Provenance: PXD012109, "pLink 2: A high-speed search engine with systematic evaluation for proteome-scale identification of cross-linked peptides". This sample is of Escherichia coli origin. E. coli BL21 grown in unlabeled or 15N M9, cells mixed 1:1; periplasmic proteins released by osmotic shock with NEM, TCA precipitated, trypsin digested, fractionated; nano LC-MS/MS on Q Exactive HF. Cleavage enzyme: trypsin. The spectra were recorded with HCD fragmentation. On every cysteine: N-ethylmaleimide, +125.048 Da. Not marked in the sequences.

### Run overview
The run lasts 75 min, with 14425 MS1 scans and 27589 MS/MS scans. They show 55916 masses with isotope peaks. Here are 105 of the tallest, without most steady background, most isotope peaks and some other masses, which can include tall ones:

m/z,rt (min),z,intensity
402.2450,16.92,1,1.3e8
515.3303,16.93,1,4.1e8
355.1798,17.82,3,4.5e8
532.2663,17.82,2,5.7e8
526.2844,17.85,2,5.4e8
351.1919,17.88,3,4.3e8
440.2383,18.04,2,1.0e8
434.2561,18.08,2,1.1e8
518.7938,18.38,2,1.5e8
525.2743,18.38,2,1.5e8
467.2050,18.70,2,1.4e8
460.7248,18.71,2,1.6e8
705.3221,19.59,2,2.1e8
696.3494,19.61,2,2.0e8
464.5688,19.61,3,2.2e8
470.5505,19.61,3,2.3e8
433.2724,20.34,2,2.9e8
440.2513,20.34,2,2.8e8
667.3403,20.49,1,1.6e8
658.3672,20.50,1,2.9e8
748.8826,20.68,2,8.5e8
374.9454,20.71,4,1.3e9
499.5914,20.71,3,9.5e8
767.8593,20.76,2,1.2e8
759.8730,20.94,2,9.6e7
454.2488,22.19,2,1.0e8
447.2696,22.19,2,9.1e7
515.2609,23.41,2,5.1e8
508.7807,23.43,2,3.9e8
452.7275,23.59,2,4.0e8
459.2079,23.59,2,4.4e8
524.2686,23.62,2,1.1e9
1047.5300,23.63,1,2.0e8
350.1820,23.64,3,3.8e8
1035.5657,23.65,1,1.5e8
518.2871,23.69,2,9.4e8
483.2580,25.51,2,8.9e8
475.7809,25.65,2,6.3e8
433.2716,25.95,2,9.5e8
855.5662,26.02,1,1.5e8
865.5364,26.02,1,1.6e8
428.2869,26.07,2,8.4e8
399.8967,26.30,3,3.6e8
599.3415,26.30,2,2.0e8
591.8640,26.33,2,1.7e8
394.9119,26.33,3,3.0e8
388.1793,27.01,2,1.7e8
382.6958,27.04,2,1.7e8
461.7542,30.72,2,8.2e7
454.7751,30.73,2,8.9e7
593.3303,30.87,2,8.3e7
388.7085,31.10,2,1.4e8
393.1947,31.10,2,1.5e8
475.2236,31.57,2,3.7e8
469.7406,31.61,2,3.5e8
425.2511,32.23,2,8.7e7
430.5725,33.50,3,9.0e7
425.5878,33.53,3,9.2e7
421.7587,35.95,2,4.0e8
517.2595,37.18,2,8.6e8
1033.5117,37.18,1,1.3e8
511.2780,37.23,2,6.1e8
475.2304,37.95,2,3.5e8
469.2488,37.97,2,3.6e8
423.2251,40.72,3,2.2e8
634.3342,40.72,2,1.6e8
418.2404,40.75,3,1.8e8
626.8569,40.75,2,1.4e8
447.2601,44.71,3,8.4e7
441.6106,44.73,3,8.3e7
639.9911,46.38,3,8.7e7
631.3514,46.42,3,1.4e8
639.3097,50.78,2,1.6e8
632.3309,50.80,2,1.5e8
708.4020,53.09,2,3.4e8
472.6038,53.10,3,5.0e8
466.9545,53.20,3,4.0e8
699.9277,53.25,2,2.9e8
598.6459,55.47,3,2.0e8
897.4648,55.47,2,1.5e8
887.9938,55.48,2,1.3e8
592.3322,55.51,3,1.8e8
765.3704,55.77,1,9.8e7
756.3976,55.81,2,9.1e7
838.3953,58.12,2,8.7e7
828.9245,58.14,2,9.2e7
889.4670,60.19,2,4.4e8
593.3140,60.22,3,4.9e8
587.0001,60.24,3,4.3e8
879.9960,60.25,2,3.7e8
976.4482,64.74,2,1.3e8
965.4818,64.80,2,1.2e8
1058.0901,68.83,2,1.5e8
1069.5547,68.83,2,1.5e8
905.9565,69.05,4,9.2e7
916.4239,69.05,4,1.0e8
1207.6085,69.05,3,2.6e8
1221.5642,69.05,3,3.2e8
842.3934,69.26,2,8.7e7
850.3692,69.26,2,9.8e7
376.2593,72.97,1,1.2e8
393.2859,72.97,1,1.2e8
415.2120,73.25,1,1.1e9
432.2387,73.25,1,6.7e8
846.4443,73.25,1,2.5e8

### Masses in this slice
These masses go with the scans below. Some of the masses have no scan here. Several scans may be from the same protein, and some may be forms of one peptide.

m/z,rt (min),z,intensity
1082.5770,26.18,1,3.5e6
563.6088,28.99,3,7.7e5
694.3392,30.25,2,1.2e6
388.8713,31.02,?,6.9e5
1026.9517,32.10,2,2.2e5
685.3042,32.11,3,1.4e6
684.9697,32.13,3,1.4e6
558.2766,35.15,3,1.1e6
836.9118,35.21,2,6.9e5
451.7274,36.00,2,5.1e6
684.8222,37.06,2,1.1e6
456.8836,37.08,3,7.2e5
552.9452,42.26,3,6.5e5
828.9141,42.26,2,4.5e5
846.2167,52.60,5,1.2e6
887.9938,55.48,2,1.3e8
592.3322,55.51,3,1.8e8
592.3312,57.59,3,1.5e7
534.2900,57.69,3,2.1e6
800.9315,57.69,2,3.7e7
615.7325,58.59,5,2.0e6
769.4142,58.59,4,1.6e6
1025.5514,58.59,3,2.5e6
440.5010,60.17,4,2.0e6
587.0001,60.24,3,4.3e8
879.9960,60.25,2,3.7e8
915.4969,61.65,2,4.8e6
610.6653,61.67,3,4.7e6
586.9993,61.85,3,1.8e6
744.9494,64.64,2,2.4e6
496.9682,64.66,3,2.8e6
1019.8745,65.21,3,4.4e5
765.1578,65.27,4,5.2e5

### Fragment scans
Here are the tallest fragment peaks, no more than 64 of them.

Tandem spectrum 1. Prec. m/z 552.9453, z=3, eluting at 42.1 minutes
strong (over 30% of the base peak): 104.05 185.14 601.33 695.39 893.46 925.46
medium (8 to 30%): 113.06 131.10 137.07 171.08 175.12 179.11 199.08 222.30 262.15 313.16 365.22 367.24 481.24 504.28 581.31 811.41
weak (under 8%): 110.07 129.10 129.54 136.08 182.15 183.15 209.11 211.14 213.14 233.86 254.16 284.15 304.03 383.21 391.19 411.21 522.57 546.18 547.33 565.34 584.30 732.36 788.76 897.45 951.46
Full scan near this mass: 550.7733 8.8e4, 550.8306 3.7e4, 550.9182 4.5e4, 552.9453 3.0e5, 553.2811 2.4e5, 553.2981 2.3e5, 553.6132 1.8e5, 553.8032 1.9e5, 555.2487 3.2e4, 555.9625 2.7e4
Annotation: 175.12 -> y1 | 262.15 -> y2 | 391.19 -> y3 | 504.28 -> y4 | 601.33 -> y5 | 732.36 -> y6 | 254.16 -> b2 | 367.24 -> b3 | 565.34 -> b5 | 811.41 -> b7 | 925.46 -> b8 | 584.30 -> y5-NH3 | 547.33 -> b5-H2O | 183.15 -> PL-CO internal | 211.14 -> PL internal | 104.05 -> imm(M)
Interpretation: RPLPTMDNMPIESR
Conf.: 0.99
Other possibilities: none
From: Sigma-E factor regulatory protein RseB (rseB, P0AFY0)

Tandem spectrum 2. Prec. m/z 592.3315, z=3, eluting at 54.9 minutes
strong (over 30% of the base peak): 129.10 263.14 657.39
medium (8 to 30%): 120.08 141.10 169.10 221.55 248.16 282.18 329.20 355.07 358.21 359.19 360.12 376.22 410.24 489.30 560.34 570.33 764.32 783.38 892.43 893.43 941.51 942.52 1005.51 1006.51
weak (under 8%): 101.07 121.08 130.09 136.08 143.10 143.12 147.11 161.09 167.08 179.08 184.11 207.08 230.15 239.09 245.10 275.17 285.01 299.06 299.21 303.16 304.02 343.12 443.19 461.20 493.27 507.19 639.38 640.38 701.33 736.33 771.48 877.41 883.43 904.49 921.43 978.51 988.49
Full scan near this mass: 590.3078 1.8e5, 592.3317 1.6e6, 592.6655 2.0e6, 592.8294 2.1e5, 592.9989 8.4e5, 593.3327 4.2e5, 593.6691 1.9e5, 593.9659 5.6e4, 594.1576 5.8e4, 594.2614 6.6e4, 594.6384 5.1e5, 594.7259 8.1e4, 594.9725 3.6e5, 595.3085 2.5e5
Annotation: 147.11 -> y1 | 248.16 -> y2 | 376.22 -> y3 | 489.30 -> y4 | 560.34 -> y5 | 657.39 -> y6 | 329.20 -> y6^2 | 892.43 -> b8 | 1005.51 -> b9 | 129.10 -> y1-H2O | 130.09 -> y1-NH3 | 230.15 -> y2-H2O | 358.21 -> y3-H2O | 359.19 -> y3-NH3 | 639.38 -> y6-H2O | 941.51 -> b9-CH4SO | 282.18 -> IPA internal | 360.12 -> PM[Oxidation]D internal | 410.24 -> PALQ internal | 507.19 -> PM[Oxidation]DF internal | 101.07 -> imm(Q) | 120.08 -> imm(F) | 893.43 -> b8 isotope | 942.52 -> b9-CH4SO isotope
Interpretation: LKPM[Oxidation]DFSGIIPALQTK
Conf.: 0.99
Other possibilities: none
From: Glutamine-binding periplasmic protein (glnH, P0AEQ5)

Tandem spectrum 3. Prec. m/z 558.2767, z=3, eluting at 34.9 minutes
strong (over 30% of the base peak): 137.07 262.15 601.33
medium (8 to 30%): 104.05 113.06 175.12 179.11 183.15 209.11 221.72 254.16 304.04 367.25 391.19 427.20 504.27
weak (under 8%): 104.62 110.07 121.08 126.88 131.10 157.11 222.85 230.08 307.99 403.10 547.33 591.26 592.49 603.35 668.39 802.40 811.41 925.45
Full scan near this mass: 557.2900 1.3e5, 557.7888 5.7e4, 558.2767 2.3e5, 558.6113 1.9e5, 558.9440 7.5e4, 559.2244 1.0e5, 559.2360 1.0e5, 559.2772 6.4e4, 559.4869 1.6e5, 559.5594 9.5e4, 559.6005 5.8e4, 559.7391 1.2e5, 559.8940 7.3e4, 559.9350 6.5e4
Compared with scan 1, this peptide measures about 15.99 Da heavier. Recurring here: scan 1's b3, b7, b8, y1, y2, y3, y4 and y5.
Annotation: 175.12 -> y1 | 262.15 -> y2 | 391.19 -> y3 | 504.27 -> y4 | 601.33 -> y5 | 254.16 -> b2 | 367.25 -> b3 | 811.41 -> b7 | 925.45 -> b8 | 157.11 -> y1-H2O | 547.33 -> b5-H2O | 230.08 -> DN internal | 104.05 -> imm(M)
Interpretation: RPLPTMDNM[Oxidation]PIESR
Conf.: 0.98
Other possibilities: none
From: Sigma-E factor regulatory protein RseB (rseB, P0AFY0)

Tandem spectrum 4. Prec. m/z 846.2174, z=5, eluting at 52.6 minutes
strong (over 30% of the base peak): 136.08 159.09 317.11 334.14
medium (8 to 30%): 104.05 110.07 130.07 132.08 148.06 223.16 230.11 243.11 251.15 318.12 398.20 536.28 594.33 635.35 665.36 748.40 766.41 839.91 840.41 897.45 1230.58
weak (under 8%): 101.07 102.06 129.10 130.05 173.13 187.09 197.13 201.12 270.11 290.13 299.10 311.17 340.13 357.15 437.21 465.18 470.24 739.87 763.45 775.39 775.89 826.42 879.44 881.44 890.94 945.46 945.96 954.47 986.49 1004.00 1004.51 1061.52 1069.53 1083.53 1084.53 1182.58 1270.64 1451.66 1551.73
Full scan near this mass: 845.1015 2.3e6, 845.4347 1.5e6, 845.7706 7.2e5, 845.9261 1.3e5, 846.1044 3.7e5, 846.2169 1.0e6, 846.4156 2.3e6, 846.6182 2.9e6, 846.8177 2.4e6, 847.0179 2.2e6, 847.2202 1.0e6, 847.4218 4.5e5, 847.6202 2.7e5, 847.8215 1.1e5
Annotation: no ion series assigned
Interpretation: no reliable match

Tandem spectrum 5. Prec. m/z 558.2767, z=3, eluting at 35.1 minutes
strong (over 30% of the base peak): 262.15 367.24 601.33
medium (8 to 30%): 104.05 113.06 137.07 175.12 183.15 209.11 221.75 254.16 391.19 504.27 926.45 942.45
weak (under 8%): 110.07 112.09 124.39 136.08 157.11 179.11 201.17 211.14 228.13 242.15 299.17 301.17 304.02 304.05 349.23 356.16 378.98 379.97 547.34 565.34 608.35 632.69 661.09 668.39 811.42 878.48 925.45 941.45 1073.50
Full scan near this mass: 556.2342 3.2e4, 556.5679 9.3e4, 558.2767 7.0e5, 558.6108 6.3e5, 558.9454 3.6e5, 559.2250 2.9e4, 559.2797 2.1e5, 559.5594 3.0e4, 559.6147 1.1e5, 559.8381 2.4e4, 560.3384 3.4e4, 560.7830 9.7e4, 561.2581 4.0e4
Same precursor as scan 3 and at about the same time. Recurring here: scan 3's b3, b7, b8, y1, y2, y3, y4 and y5.
Annotation: 175.12 -> y1 | 262.15 -> y2 | 391.19 -> y3 | 504.27 -> y4 | 601.33 -> y5 | 301.17 -> y5^2 | 254.16 -> b2 | 367.24 -> b3 | 565.34 -> b5 | 811.42 -> b7 | 925.45 -> b8 | 157.11 -> y1-H2O | 349.23 -> b3-H2O | 547.34 -> b5-H2O | 183.15 -> PL-CO internal | 211.14 -> PL internal | 104.05 -> imm(M) | 112.09 -> imm(R-NH3)
Interpretation: RPLPTMDNM[Oxidation]PIESR
Conf.: 0.85
Other possibilities: RPLPTM[Oxidation]DNMPIESR (0.15)
From: Sigma-E factor regulatory protein RseB (rseB, P0AFY0)

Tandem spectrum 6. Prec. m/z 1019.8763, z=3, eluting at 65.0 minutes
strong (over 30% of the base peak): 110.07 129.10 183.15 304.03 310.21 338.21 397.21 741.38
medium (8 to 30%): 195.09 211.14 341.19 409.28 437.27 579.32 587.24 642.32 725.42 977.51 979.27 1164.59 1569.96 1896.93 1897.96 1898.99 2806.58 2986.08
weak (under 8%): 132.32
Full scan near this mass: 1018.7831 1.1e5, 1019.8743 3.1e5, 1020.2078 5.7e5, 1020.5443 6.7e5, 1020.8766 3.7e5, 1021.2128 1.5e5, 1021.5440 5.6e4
Annotation: 341.19 -> y3 | 642.32 -> y6 | 741.38 -> y7 | 977.51 -> y9 | 1896.93 -> y17 | 338.21 -> b3 | 437.27 -> b4 | 129.10 -> y1-H2O | 310.21 -> a3 | 409.28 -> a4 | 183.15 -> PL-CO internal | 195.09 -> GH internal | 211.14 -> PL internal | 397.21 -> PLAD internal | 110.07 -> imm(H)
Interpretation: [Gln->pyro-Glu]-QLIVPLADSLKPGTYTVDWHVVSVDGHK
Conf.: 0.90
Other possibilities: none
From: Protein YobA (yobA, P0AA57)

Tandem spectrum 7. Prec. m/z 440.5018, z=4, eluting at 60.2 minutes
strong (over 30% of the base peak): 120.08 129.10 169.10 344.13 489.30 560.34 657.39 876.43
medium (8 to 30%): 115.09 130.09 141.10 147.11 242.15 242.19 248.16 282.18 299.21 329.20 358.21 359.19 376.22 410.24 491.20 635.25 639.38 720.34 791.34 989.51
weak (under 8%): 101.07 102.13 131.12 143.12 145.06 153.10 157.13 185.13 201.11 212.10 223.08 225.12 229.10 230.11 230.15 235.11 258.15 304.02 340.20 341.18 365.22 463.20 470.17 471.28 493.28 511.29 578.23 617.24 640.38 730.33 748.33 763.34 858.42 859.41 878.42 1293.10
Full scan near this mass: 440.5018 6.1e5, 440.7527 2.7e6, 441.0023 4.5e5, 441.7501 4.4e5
Relative to scan 2, this peptide measures about 15.99 Da lighter. Shared peaks include scan 2's y1, y2, y3, y4, y5, y6 and y6^2. Moved by the same mass: scan 2's b8 to 876.43, b9 to 989.51.
Annotation: 147.11 -> y1 | 248.16 -> y2 | 376.22 -> y3 | 489.30 -> y4 | 560.34 -> y5 | 657.39 -> y6 | 329.20 -> y6^2 | 242.19 -> b2 | 876.43 -> b8 | 989.51 -> b9 | 129.10 -> y1-H2O | 130.09 -> y1-NH3 | 230.15 -> y2-H2O | 358.21 -> y3-H2O | 359.19 -> y3-NH3 | 639.38 -> y6-H2O | 858.42 -> b8-H2O | 141.10 -> PA-CO internal | 145.06 -> SG internal | 157.13 -> AL-CO internal | 169.10 -> PA internal | 185.13 -> AL internal | 201.11 -> PM-CO internal | 212.10 -> QT-H2O internal | 229.10 -> PM internal | 230.11 -> QT internal | 235.11 -> FS internal | 242.15 -> LQ internal | 258.15 -> SGI internal | 282.18 -> IPA internal | 344.13 -> PMD internal | 410.24 -> PALQ internal | 491.20 -> PMDF internal | 511.29 -> PALQT internal | 635.25 -> PMDFSG internal | 101.07 -> imm(Q) | 120.08 -> imm(F)
Interpretation: LKPMDFSGIIPALQTK
Conf.: 0.99
Other possibilities: none
From: Glutamine-binding periplasmic protein (glnH, P0AEQ5)

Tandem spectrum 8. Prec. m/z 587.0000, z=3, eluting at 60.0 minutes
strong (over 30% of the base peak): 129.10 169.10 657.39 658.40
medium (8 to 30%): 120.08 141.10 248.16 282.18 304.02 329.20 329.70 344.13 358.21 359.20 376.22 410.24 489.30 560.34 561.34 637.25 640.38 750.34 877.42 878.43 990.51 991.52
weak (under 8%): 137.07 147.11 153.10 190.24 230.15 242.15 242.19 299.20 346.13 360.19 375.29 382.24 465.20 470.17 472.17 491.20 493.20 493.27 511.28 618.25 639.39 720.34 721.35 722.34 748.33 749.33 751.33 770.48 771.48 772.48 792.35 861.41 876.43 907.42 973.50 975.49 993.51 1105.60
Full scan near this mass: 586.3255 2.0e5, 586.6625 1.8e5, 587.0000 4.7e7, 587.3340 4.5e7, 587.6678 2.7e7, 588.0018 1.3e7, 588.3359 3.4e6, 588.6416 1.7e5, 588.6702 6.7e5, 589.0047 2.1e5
Same neutral mass as scan 7, in a different charge state and at about the same time. Recurring here: scan 7's b8, y1, y2, y3, y4, y5, y6 and y6^2.
Annotation: 147.11 -> y1 | 248.16 -> y2 | 376.22 -> y3 | 489.30 -> y4 | 560.34 -> y5 | 657.39 -> y6 | 329.20 -> y6^2 | 770.48 -> y7 | 242.19 -> b2 | 876.43 -> b8 | 129.10 -> y1-H2O | 230.15 -> y2-H2O | 358.21 -> y3-H2O | 359.20 -> y3-NH3 | 639.39 -> y6-H2O | 282.18 -> IPA internal | 344.13 -> PMD internal | 410.24 -> PALQ internal | 491.20 -> PMDF internal | 511.28 -> PALQT internal | 120.08 -> imm(F)
Interpretation: LKPMDFSGIIPALQTK
Conf.: 0.99
Other possibilities: none
From: Glutamine-binding periplasmic protein (glnH, P0AEQ5)

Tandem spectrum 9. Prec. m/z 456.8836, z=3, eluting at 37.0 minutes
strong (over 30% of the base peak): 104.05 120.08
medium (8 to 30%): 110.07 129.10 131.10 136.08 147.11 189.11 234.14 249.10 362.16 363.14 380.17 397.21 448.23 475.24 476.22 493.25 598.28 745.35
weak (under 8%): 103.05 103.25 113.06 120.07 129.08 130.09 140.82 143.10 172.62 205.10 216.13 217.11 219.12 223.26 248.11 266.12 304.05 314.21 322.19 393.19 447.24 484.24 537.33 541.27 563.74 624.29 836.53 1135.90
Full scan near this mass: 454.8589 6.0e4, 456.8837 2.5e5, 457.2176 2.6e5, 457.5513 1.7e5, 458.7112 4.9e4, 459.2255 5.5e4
Annotation: 147.11 -> y1 | 234.14 -> y2 | 397.21 -> y3 | 484.24 -> y4 | 541.27 -> y5 | 598.28 -> y6 | 745.35 -> y7 | 266.12 -> b2 | 380.17 -> b3 | 493.25 -> b4 | 624.29 -> b5 | 129.10 -> y1-H2O | 130.09 -> y1-NH3 | 216.13 -> y2-H2O | 248.11 -> b2-H2O | 249.10 -> b2-NH3 | 362.16 -> b3-H2O | 363.14 -> b3-NH3 | 475.24 -> b4-H2O | 476.22 -> b4-NH3 | 205.10 -> FG internal | 104.05 -> imm(M) | 110.07 -> imm(H) | 120.08 -> imm(F) | 136.08 -> imm(Y)
Interpretation: QHNLMFGGSYSK
Conf.: 0.99
Other possibilities: none
From: Hydroxamate siderophore receptor FhuE (fhuE, P16869)

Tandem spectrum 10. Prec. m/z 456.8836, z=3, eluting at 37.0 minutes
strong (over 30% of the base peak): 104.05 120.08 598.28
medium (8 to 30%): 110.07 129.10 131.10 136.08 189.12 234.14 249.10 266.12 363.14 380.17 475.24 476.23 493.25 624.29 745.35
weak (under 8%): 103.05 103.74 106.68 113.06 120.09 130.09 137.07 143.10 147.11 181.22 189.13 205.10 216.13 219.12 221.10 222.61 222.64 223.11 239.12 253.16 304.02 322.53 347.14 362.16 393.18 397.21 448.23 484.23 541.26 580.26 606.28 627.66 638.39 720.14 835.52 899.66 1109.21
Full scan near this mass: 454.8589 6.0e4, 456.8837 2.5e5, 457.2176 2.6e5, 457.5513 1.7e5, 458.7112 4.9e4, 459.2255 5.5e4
The same precursor as scan 9 and at about the same time. Recurring here: scan 9's b4, b5, y1, y2, y3, y5, y6 and y7.
Annotation: 147.11 -> y1 | 234.14 -> y2 | 397.21 -> y3 | 541.26 -> y5 | 598.28 -> y6 | 745.35 -> y7 | 266.12 -> b2 | 380.17 -> b3 | 493.25 -> b4 | 624.29 -> b5 | 129.10 -> y1-H2O | 130.09 -> y1-NH3 | 216.13 -> y2-H2O | 580.26 -> y6-H2O | 249.10 -> b2-NH3 | 362.16 -> b3-H2O | 363.14 -> b3-NH3 | 475.24 -> b4-H2O | 606.28 -> b5-H2O | 205.10 -> FG internal | 104.05 -> imm(M) | 110.07 -> imm(H) | 120.08 -> imm(F) | 136.08 -> imm(Y)
Interpretation: QHNLMFGGSYSK
Conf.: 0.99
Other possibilities: none
From: Hydroxamate siderophore receptor FhuE (fhuE, P16869)

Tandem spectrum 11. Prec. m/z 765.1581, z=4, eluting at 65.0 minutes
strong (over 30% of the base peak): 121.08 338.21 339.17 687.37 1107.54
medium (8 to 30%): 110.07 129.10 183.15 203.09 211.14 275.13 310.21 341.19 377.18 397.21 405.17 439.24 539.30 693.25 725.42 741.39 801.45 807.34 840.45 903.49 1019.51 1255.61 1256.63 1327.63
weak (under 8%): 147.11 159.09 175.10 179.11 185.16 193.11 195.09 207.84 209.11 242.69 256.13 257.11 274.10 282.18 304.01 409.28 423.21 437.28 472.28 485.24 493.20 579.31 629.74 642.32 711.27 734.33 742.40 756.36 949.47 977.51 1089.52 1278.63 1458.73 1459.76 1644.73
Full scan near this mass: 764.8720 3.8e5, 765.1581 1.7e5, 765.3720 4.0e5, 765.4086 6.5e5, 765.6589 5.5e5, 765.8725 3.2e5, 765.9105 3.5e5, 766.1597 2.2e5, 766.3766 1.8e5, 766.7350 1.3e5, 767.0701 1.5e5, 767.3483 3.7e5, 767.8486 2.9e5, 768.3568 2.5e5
Same neutral mass as scan 6, at another charge and at about the same time. Recurring here: that scan's b3, b4, y3, y6, y7 and y9.
Annotation: 147.11 -> y1 | 341.19 -> y3 | 642.32 -> y6 | 741.39 -> y7 | 840.45 -> y8 | 977.51 -> y9 | 1278.63 -> y11 | 338.21 -> b3 | 437.28 -> b4 | 129.10 -> y1-H2O | 903.49 -> b9-NH3 | 310.21 -> a3 | 409.28 -> a4 | 274.10 -> ADS internal | 282.18 -> PLA internal | 397.21 -> PLAD internal | 110.07 -> imm(H) | 159.09 -> imm(W)
Interpretation: [Gln->pyro-Glu]-QLIVPLADSLKPGTYTVDWHVVSVDGHK
Conf.: 0.90
Other possibilities: none
From: Protein YobA (yobA, P0AA57)

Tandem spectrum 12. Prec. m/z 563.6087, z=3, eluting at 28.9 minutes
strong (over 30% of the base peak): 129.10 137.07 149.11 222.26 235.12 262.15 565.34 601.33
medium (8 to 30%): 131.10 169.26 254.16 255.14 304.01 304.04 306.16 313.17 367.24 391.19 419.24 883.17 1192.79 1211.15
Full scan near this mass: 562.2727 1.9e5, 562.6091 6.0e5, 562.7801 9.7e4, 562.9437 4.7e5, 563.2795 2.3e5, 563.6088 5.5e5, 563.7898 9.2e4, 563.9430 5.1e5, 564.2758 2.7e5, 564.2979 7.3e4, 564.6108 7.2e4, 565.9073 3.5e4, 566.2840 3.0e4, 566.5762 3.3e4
Compared with scan 3, the neutral mass is about 16.00 Da heavier. Shared peaks include that scan's b2, b3, y2, y3 and y5.
Annotation: 262.15 -> y2 | 391.19 -> y3 | 601.33 -> y5 | 254.16 -> b2 | 367.24 -> b3 | 565.34 -> b5
Interpretation: RPLPTM[Oxidation]DNM[Oxidation]PIESR
Conf.: 0.90
Other possibilities: none
From: Sigma-E factor regulatory protein RseB (rseB, P0AFY0)

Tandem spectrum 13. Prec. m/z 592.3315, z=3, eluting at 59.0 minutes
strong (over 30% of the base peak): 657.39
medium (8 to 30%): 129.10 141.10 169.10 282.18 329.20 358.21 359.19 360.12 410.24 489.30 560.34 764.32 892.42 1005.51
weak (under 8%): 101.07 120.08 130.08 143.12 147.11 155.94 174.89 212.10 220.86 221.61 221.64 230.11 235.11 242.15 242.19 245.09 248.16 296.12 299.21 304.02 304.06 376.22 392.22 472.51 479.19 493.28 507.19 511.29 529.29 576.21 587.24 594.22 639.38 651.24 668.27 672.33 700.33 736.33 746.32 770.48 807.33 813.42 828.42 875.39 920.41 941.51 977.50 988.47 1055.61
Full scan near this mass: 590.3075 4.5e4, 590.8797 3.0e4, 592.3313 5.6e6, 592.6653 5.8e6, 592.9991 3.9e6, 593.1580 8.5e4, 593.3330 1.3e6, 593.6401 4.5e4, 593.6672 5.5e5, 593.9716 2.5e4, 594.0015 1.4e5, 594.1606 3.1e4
The same precursor as scan 2, but 4 min later. Shared peaks include scan 2's b9, y1, y2, y3, y4, y5, y6 and y6^2.
Annotation: 147.11 -> y1 | 248.16 -> y2 | 376.22 -> y3 | 489.30 -> y4 | 560.34 -> y5 | 657.39 -> y6 | 329.20 -> y6^2 | 770.48 -> y7 | 242.19 -> b2 | 892.42 -> b8 | 1005.51 -> b9 | 129.10 -> y1-H2O | 130.08 -> y1-NH3 | 358.21 -> y3-H2O | 359.19 -> y3-NH3 | 639.38 -> y6-H2O | 828.42 -> b8-CH4SO | 875.39 -> b8-NH3 | 941.51 -> b9-CH4SO | 988.47 -> b9-NH3 | 141.10 -> PA-CO internal | 169.10 -> PA internal | 212.10 -> QT-H2O internal | 230.11 -> QT internal | 235.11 -> FS internal | 242.15 -> LQ internal | 245.09 -> PM[Oxidation] internal | 282.18 -> IPA internal | 360.12 -> PM[Oxidation]D internal | 410.24 -> PALQ internal | 507.19 -> PM[Oxidation]DF internal | 511.29 -> PALQT internal | 594.22 -> PM[Oxidation]DFS internal | 651.24 -> PM[Oxidation]DFSG internal | 101.07 -> imm(Q) | 120.08 -> imm(F)
Interpretation: LKPM[Oxidation]DFSGIIPALQTK
Conf.: 0.99
Other possibilities: none
From: Glutamine-binding periplasmic protein (glnH, P0AEQ5)

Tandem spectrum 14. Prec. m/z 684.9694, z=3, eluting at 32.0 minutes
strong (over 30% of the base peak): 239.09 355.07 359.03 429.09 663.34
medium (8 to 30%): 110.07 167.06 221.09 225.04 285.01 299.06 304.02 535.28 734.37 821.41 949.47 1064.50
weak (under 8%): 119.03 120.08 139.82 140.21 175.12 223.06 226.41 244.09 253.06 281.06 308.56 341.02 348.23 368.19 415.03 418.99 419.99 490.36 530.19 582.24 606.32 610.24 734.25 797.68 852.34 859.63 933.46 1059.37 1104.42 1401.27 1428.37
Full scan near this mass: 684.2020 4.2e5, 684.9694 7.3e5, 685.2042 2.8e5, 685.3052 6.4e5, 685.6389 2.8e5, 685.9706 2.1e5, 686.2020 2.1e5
Annotation: 175.12 -> y1 | 535.28 -> y5 | 606.32 -> y6 | 663.34 -> y7 | 734.37 -> y8 | 821.41 -> y9 | 949.47 -> y10 | 1064.50 -> y11 | 610.24 -> b4 | 852.34 -> b7 | 1104.42 -> b9 | 110.07 -> imm(H) | 120.08 -> imm(F)
Interpretation: CPFHQGGHDQSAGAGTTTR
Conf.: 0.99
Other possibilities: none
From: Catalase-peroxidase 1 (katG1, Q7A978) (or a close relative)

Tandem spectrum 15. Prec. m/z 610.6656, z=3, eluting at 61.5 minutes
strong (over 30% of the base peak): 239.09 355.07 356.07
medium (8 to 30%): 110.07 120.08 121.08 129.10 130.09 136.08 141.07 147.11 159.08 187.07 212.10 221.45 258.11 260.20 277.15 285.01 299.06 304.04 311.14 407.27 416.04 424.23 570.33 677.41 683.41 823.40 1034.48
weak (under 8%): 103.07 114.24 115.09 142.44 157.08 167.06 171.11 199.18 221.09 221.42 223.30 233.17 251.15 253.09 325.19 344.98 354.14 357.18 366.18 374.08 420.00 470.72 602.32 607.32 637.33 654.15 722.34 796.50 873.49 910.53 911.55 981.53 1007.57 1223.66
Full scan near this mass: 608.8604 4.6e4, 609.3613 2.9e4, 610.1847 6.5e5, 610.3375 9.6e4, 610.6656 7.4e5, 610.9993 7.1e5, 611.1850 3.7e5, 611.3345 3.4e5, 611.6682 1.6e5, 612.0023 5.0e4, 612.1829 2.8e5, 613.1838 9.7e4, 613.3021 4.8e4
Annotation: 147.11 -> y1 | 260.20 -> y2 | 407.27 -> y3 | 570.33 -> y4 | 683.41 -> y5 | 796.50 -> y6 | 1223.66 -> y10 | 187.07 -> b2 | 258.11 -> b3 | 357.18 -> b4 | 607.32 -> b6 | 722.34 -> b7 | 823.40 -> b8 | 1034.48 -> b10 | 129.10 -> y1-H2O | 130.09 -> y1-NH3 | 277.15 -> y4-NH3^2 | 159.08 -> a2 | 325.19 -> PNI internal | 366.18 -> LHD internal | 424.23 -> LYF internal | 110.07 -> imm(H) | 120.08 -> imm(F) | 136.08 -> imm(Y)
Interpretation: ADAVLHDTPNILYFIK
Conf.: 0.99
Other possibilities: none
From: Glutamine-binding periplasmic protein (glnH, P0AEQ5)

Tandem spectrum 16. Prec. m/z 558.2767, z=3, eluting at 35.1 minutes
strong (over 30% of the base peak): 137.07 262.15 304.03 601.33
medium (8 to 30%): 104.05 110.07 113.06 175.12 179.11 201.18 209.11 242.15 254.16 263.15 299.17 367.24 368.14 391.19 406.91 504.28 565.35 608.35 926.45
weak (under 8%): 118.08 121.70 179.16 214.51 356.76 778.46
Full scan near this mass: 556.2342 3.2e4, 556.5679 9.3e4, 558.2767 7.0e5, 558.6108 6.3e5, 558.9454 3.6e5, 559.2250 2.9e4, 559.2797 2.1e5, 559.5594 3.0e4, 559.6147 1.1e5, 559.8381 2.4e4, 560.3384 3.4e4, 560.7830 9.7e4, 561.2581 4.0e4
Same precursor as scan 3 and at about the same time. A modification may sit on another residue here, which would move the fragments between the two sites. Recurring here: that scan's b2, b3, y1, y2, y3, y4 and y5.
Annotation: 175.12 -> y1 | 262.15 -> y2 | 391.19 -> y3 | 504.28 -> y4 | 601.33 -> y5 | 254.16 -> b2 | 367.24 -> b3 | 565.35 -> b5 | 104.05 -> imm(M)
Interpretation: RPLPTM[Oxidation]DNMPIESR
Conf.: 0.55
Other possibilities: RPLPTMDNM[Oxidation]PIESR (0.45)
From: Sigma-E factor regulatory protein RseB (rseB, P0AFY0)

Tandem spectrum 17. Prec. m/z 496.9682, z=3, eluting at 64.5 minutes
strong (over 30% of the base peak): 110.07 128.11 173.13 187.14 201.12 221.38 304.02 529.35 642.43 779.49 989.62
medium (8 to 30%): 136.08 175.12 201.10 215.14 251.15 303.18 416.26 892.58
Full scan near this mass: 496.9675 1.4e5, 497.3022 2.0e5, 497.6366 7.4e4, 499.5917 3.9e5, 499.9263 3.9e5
Annotation: 175.12 -> y1 | 303.18 -> y3 | 416.26 -> y4 | 529.35 -> y5 | 642.43 -> y6 | 779.49 -> y7 | 892.58 -> y8 | 989.62 -> y9 | 201.12 -> b2 | 173.13 -> a2 | 187.14 -> TL-CO internal | 215.14 -> TL internal | 251.15 -> LH internal | 110.07 -> imm(H)
Interpretation: VTLADPLHLILGAR
Conf.: 0.99
Other possibilities: none
From: Hydroxamate siderophore receptor FhuE (fhuE, P16869)

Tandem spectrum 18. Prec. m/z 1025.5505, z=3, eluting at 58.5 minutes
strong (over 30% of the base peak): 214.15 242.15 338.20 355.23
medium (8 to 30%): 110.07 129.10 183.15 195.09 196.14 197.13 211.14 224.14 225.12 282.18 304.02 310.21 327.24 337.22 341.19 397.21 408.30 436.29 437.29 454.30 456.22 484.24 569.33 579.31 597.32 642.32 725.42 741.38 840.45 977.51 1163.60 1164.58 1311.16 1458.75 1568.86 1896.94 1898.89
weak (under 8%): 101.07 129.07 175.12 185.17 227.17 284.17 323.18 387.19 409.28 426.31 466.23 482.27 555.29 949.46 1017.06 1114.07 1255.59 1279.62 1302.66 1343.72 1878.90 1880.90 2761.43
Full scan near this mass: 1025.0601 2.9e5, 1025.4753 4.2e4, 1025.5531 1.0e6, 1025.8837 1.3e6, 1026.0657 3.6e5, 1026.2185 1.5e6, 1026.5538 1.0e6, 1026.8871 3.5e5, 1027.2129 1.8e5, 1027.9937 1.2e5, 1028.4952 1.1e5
Compared with scan 6, this peptide measures about 17.02 Da heavier. The peaks in common include that scan's y3, y6, y7, y9 and y17. Shifted by that mass: scan 6's b3 to 355.23, b4 to 454.30.
Annotation: 284.17 -> y2 | 341.19 -> y3 | 456.22 -> y4 | 555.29 -> y5 | 642.32 -> y6 | 741.38 -> y7 | 840.45 -> y8 | 977.51 -> y9 | 1163.60 -> y10 | 1896.94 -> y17 | 1311.16 -> y24^2 | 242.15 -> b2 | 355.23 -> b3 | 454.30 -> b4 | 129.10 -> y1-H2O | 323.18 -> y3-H2O | 1878.90 -> y17-H2O | 1302.66 -> y24-NH3^2 | 224.14 -> b2-H2O | 225.12 -> b2-NH3 | 337.22 -> b3-H2O | 338.20 -> b3-NH3 | 436.29 -> b4-H2O | 101.07 -> a1 | 214.15 -> a2 | 327.24 -> a3 | 426.31 -> a4 | 183.15 -> PL-CO internal | 195.09 -> GH internal | 197.13 -> VP internal | 211.14 -> PL internal | 227.17 -> LI internal | 282.18 -> PLA internal | 310.21 -> IVP internal | 387.19 -> LADS internal | 397.21 -> PLAD internal | 484.24 -> PLADS internal | 597.32 -> PLADSL internal | 110.07 -> imm(H)
Interpretation: QLIVPLADSLKPGTYTVDWHVVSVDGHK
Conf.: 0.90
Other possibilities: none
From: Protein YobA (yobA, P0AA57)

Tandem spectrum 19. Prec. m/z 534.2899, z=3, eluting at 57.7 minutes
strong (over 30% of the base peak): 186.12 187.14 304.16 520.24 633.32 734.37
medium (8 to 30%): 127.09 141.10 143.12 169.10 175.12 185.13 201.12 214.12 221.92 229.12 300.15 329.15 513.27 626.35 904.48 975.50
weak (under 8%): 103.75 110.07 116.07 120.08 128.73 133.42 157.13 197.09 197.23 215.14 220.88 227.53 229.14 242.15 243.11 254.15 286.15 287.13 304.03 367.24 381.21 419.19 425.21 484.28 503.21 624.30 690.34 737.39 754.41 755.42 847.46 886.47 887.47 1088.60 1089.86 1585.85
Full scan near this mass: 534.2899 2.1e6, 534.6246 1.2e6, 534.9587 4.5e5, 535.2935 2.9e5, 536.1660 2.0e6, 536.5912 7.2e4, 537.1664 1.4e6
Annotation: 175.12 -> y1 | 304.16 -> y2 | 419.19 -> y3 | 520.24 -> y4 | 633.32 -> y5 | 734.37 -> y6 | 847.46 -> y7 | 904.48 -> y8 | 975.50 -> y9 | 1088.60 -> y10 | 214.12 -> b2 | 329.15 -> b3 | 513.27 -> b5 | 626.35 -> b6 | 754.41 -> b8 | 286.15 -> y2-H2O | 287.13 -> y2-NH3 | 503.21 -> y4-NH3 | 886.47 -> y8-H2O | 197.09 -> b2-NH3 | 425.21 -> b4-NH3 | 737.39 -> b8-NH3 | 186.12 -> a2 | 157.13 -> LA-CO internal | 185.13 -> LA internal | 187.14 -> IT-CO internal | 201.12 -> DL-CO internal | 215.14 -> IT internal | 229.12 -> DL internal | 242.15 -> LAG internal | 300.15 -> DLA internal | 887.47 -> y8-H2O isotope
Interpretation: NVDLALAGITITDER
Conf.: 0.99
Other possibilities: none
From: Glutamine-binding periplasmic protein (glnH, P0AEQ5)

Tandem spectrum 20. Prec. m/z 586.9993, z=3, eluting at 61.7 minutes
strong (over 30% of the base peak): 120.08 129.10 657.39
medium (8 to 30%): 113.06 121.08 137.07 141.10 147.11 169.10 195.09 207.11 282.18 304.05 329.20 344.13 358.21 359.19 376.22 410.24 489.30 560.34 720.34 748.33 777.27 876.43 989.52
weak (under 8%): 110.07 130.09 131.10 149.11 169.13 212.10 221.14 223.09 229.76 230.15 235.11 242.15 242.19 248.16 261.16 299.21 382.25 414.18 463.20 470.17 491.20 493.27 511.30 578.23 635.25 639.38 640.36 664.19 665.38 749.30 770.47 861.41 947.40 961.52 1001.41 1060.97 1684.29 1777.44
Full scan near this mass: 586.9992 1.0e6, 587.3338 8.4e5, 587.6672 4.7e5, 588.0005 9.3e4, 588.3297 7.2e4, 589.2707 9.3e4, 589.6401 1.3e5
Same neutral mass as scan 7, at another charge, but 2 min later. Recurring here: that scan's b9, y1, y2, y3, y4, y5, y6 and y6^2.
Annotation: 147.11 -> y1 | 248.16 -> y2 | 376.22 -> y3 | 489.30 -> y4 | 560.34 -> y5 | 657.39 -> y6 | 329.20 -> y6^2 | 770.47 -> y7 | 242.19 -> b2 | 876.43 -> b8 | 989.52 -> b9 | 129.10 -> y1-H2O | 130.09 -> y1-NH3 | 230.15 -> y2-H2O | 358.21 -> y3-H2O | 359.19 -> y3-NH3 | 639.38 -> y6-H2O | 640.36 -> y6-NH3 | 961.52 -> a9 | 141.10 -> PA-CO internal | 169.10 -> PA internal | 207.11 -> FS-CO internal | 235.11 -> FS internal | 242.15 -> LQ internal | 282.18 -> IPA internal | 344.13 -> PMD internal | 410.24 -> PALQ internal | 491.20 -> PMDF internal | 578.23 -> PMDFS internal | 635.25 -> PMDFSG internal | 120.08 -> imm(F)
Interpretation: LKPMDFSGIIPALQTK
Conf.: 0.99
Other possibilities: none
From: Glutamine-binding periplasmic protein (glnH, P0AEQ5)

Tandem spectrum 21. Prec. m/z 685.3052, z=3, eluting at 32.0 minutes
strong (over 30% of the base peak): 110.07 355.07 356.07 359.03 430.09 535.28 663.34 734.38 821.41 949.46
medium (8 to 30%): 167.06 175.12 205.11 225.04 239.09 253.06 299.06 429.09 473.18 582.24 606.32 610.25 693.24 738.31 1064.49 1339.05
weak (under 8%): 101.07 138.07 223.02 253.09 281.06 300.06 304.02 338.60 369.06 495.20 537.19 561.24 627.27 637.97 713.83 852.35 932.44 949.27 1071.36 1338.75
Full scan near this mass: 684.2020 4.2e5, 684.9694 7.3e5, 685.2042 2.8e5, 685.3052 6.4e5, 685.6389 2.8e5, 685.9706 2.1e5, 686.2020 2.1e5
Annotation: 175.12 -> y1 | 535.28 -> y5 | 606.32 -> y6 | 663.34 -> y7 | 734.38 -> y8 | 821.41 -> y9 | 949.46 -> y10 | 1064.49 -> y11 | 473.18 -> b3 | 610.25 -> b4 | 738.31 -> b5 | 852.35 -> b7 | 495.20 -> b8^2 | 932.44 -> y10-NH3 | 713.83 -> y15-NH3^2 | 253.09 -> HD internal | 101.07 -> imm(Q) | 110.07 -> imm(H)
Interpretation: CPFHQGGHDQSAGAGTTTR selected as M+1
Conf.: 0.99
Other possibilities: none
From: Catalase-peroxidase 1 (katG1, Q7A978) (or a close relative)

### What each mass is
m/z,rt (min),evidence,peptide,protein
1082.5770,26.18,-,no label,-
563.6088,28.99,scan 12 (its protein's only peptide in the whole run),RPLPTM[Oxidation]DNM[Oxidation]PIESR,rseB (rests on one peptide)
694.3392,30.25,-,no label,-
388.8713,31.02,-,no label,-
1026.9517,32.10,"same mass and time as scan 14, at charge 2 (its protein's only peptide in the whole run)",CPFHQGGHDQSAGAGTTTR,katG1 (or a close relative) (rests on one peptide)
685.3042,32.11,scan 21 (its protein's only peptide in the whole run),CPFHQGGHDQSAGAGTTTR selected as M+1,katG1 (or a close relative) (rests on one peptide)
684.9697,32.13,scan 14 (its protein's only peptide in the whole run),CPFHQGGHDQSAGAGTTTR,katG1 (or a close relative) (rests on one peptide)
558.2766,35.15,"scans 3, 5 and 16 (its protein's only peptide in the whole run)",RPLPTMDNM[Oxidation]PIESR,rseB (rests on one peptide)
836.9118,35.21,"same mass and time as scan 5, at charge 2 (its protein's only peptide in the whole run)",RPLPTMDNM[Oxidation]PIESR (site uncertain),rseB (rests on one peptide)
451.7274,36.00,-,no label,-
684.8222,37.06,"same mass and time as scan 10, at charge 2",QHNLMFGGSYSK,fhuE
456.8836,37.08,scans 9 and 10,QHNLMFGGSYSK,fhuE
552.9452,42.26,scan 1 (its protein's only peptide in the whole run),RPLPTMDNMPIESR,rseB (rests on one peptide)
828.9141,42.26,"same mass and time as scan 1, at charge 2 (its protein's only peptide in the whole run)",RPLPTMDNMPIESR,rseB (rests on one peptide)
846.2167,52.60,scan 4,no label,-
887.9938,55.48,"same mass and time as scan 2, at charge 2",LKPM[Oxidation]DFSGIIPALQTK,glnH
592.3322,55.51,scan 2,LKPM[Oxidation]DFSGIIPALQTK,glnH
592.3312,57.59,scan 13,LKPM[Oxidation]DFSGIIPALQTK,glnH
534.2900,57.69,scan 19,NVDLALAGITITDER,glnH
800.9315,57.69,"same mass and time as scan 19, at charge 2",NVDLALAGITITDER,glnH
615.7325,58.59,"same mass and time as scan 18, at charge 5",QLIVPLADSLKPGTYTVDWHVVSVDGHK,yobA
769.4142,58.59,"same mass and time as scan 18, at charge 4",QLIVPLADSLKPGTYTVDWHVVSVDGHK,yobA
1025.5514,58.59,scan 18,QLIVPLADSLKPGTYTVDWHVVSVDGHK,yobA
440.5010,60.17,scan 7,LKPMDFSGIIPALQTK,glnH
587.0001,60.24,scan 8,LKPMDFSGIIPALQTK,glnH
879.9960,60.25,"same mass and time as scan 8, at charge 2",LKPMDFSGIIPALQTK,glnH
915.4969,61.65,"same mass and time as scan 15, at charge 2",ADAVLHDTPNILYFIK,glnH
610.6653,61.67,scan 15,ADAVLHDTPNILYFIK,glnH
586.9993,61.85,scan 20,LKPMDFSGIIPALQTK,glnH
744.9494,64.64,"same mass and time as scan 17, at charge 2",VTLADPLHLILGAR,fhuE
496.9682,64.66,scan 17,VTLADPLHLILGAR,fhuE
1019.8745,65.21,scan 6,[Gln->pyro-Glu]-QLIVPLADSLKPGTYTVDWHVVSVDGHK,yobA
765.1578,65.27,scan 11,[Gln->pyro-Glu]-QLIVPLADSLKPGTYTVDWHVVSVDGHK,yobA

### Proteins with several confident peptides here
- Scans 2, 7, 8, 13, 15, 19 and 20: 3 peptides of Glutamine-binding periplasmic protein (glnH, P0AEQ5). These scans cover residues 67-97 and 173-188 of its 248 residues.
- Scans 9, 10 and 17: 2 peptides of Hydroxamate siderophore receptor FhuE (fhuE, P16869). These scans cover residues 396-407 and 461-474 of its 729 residues.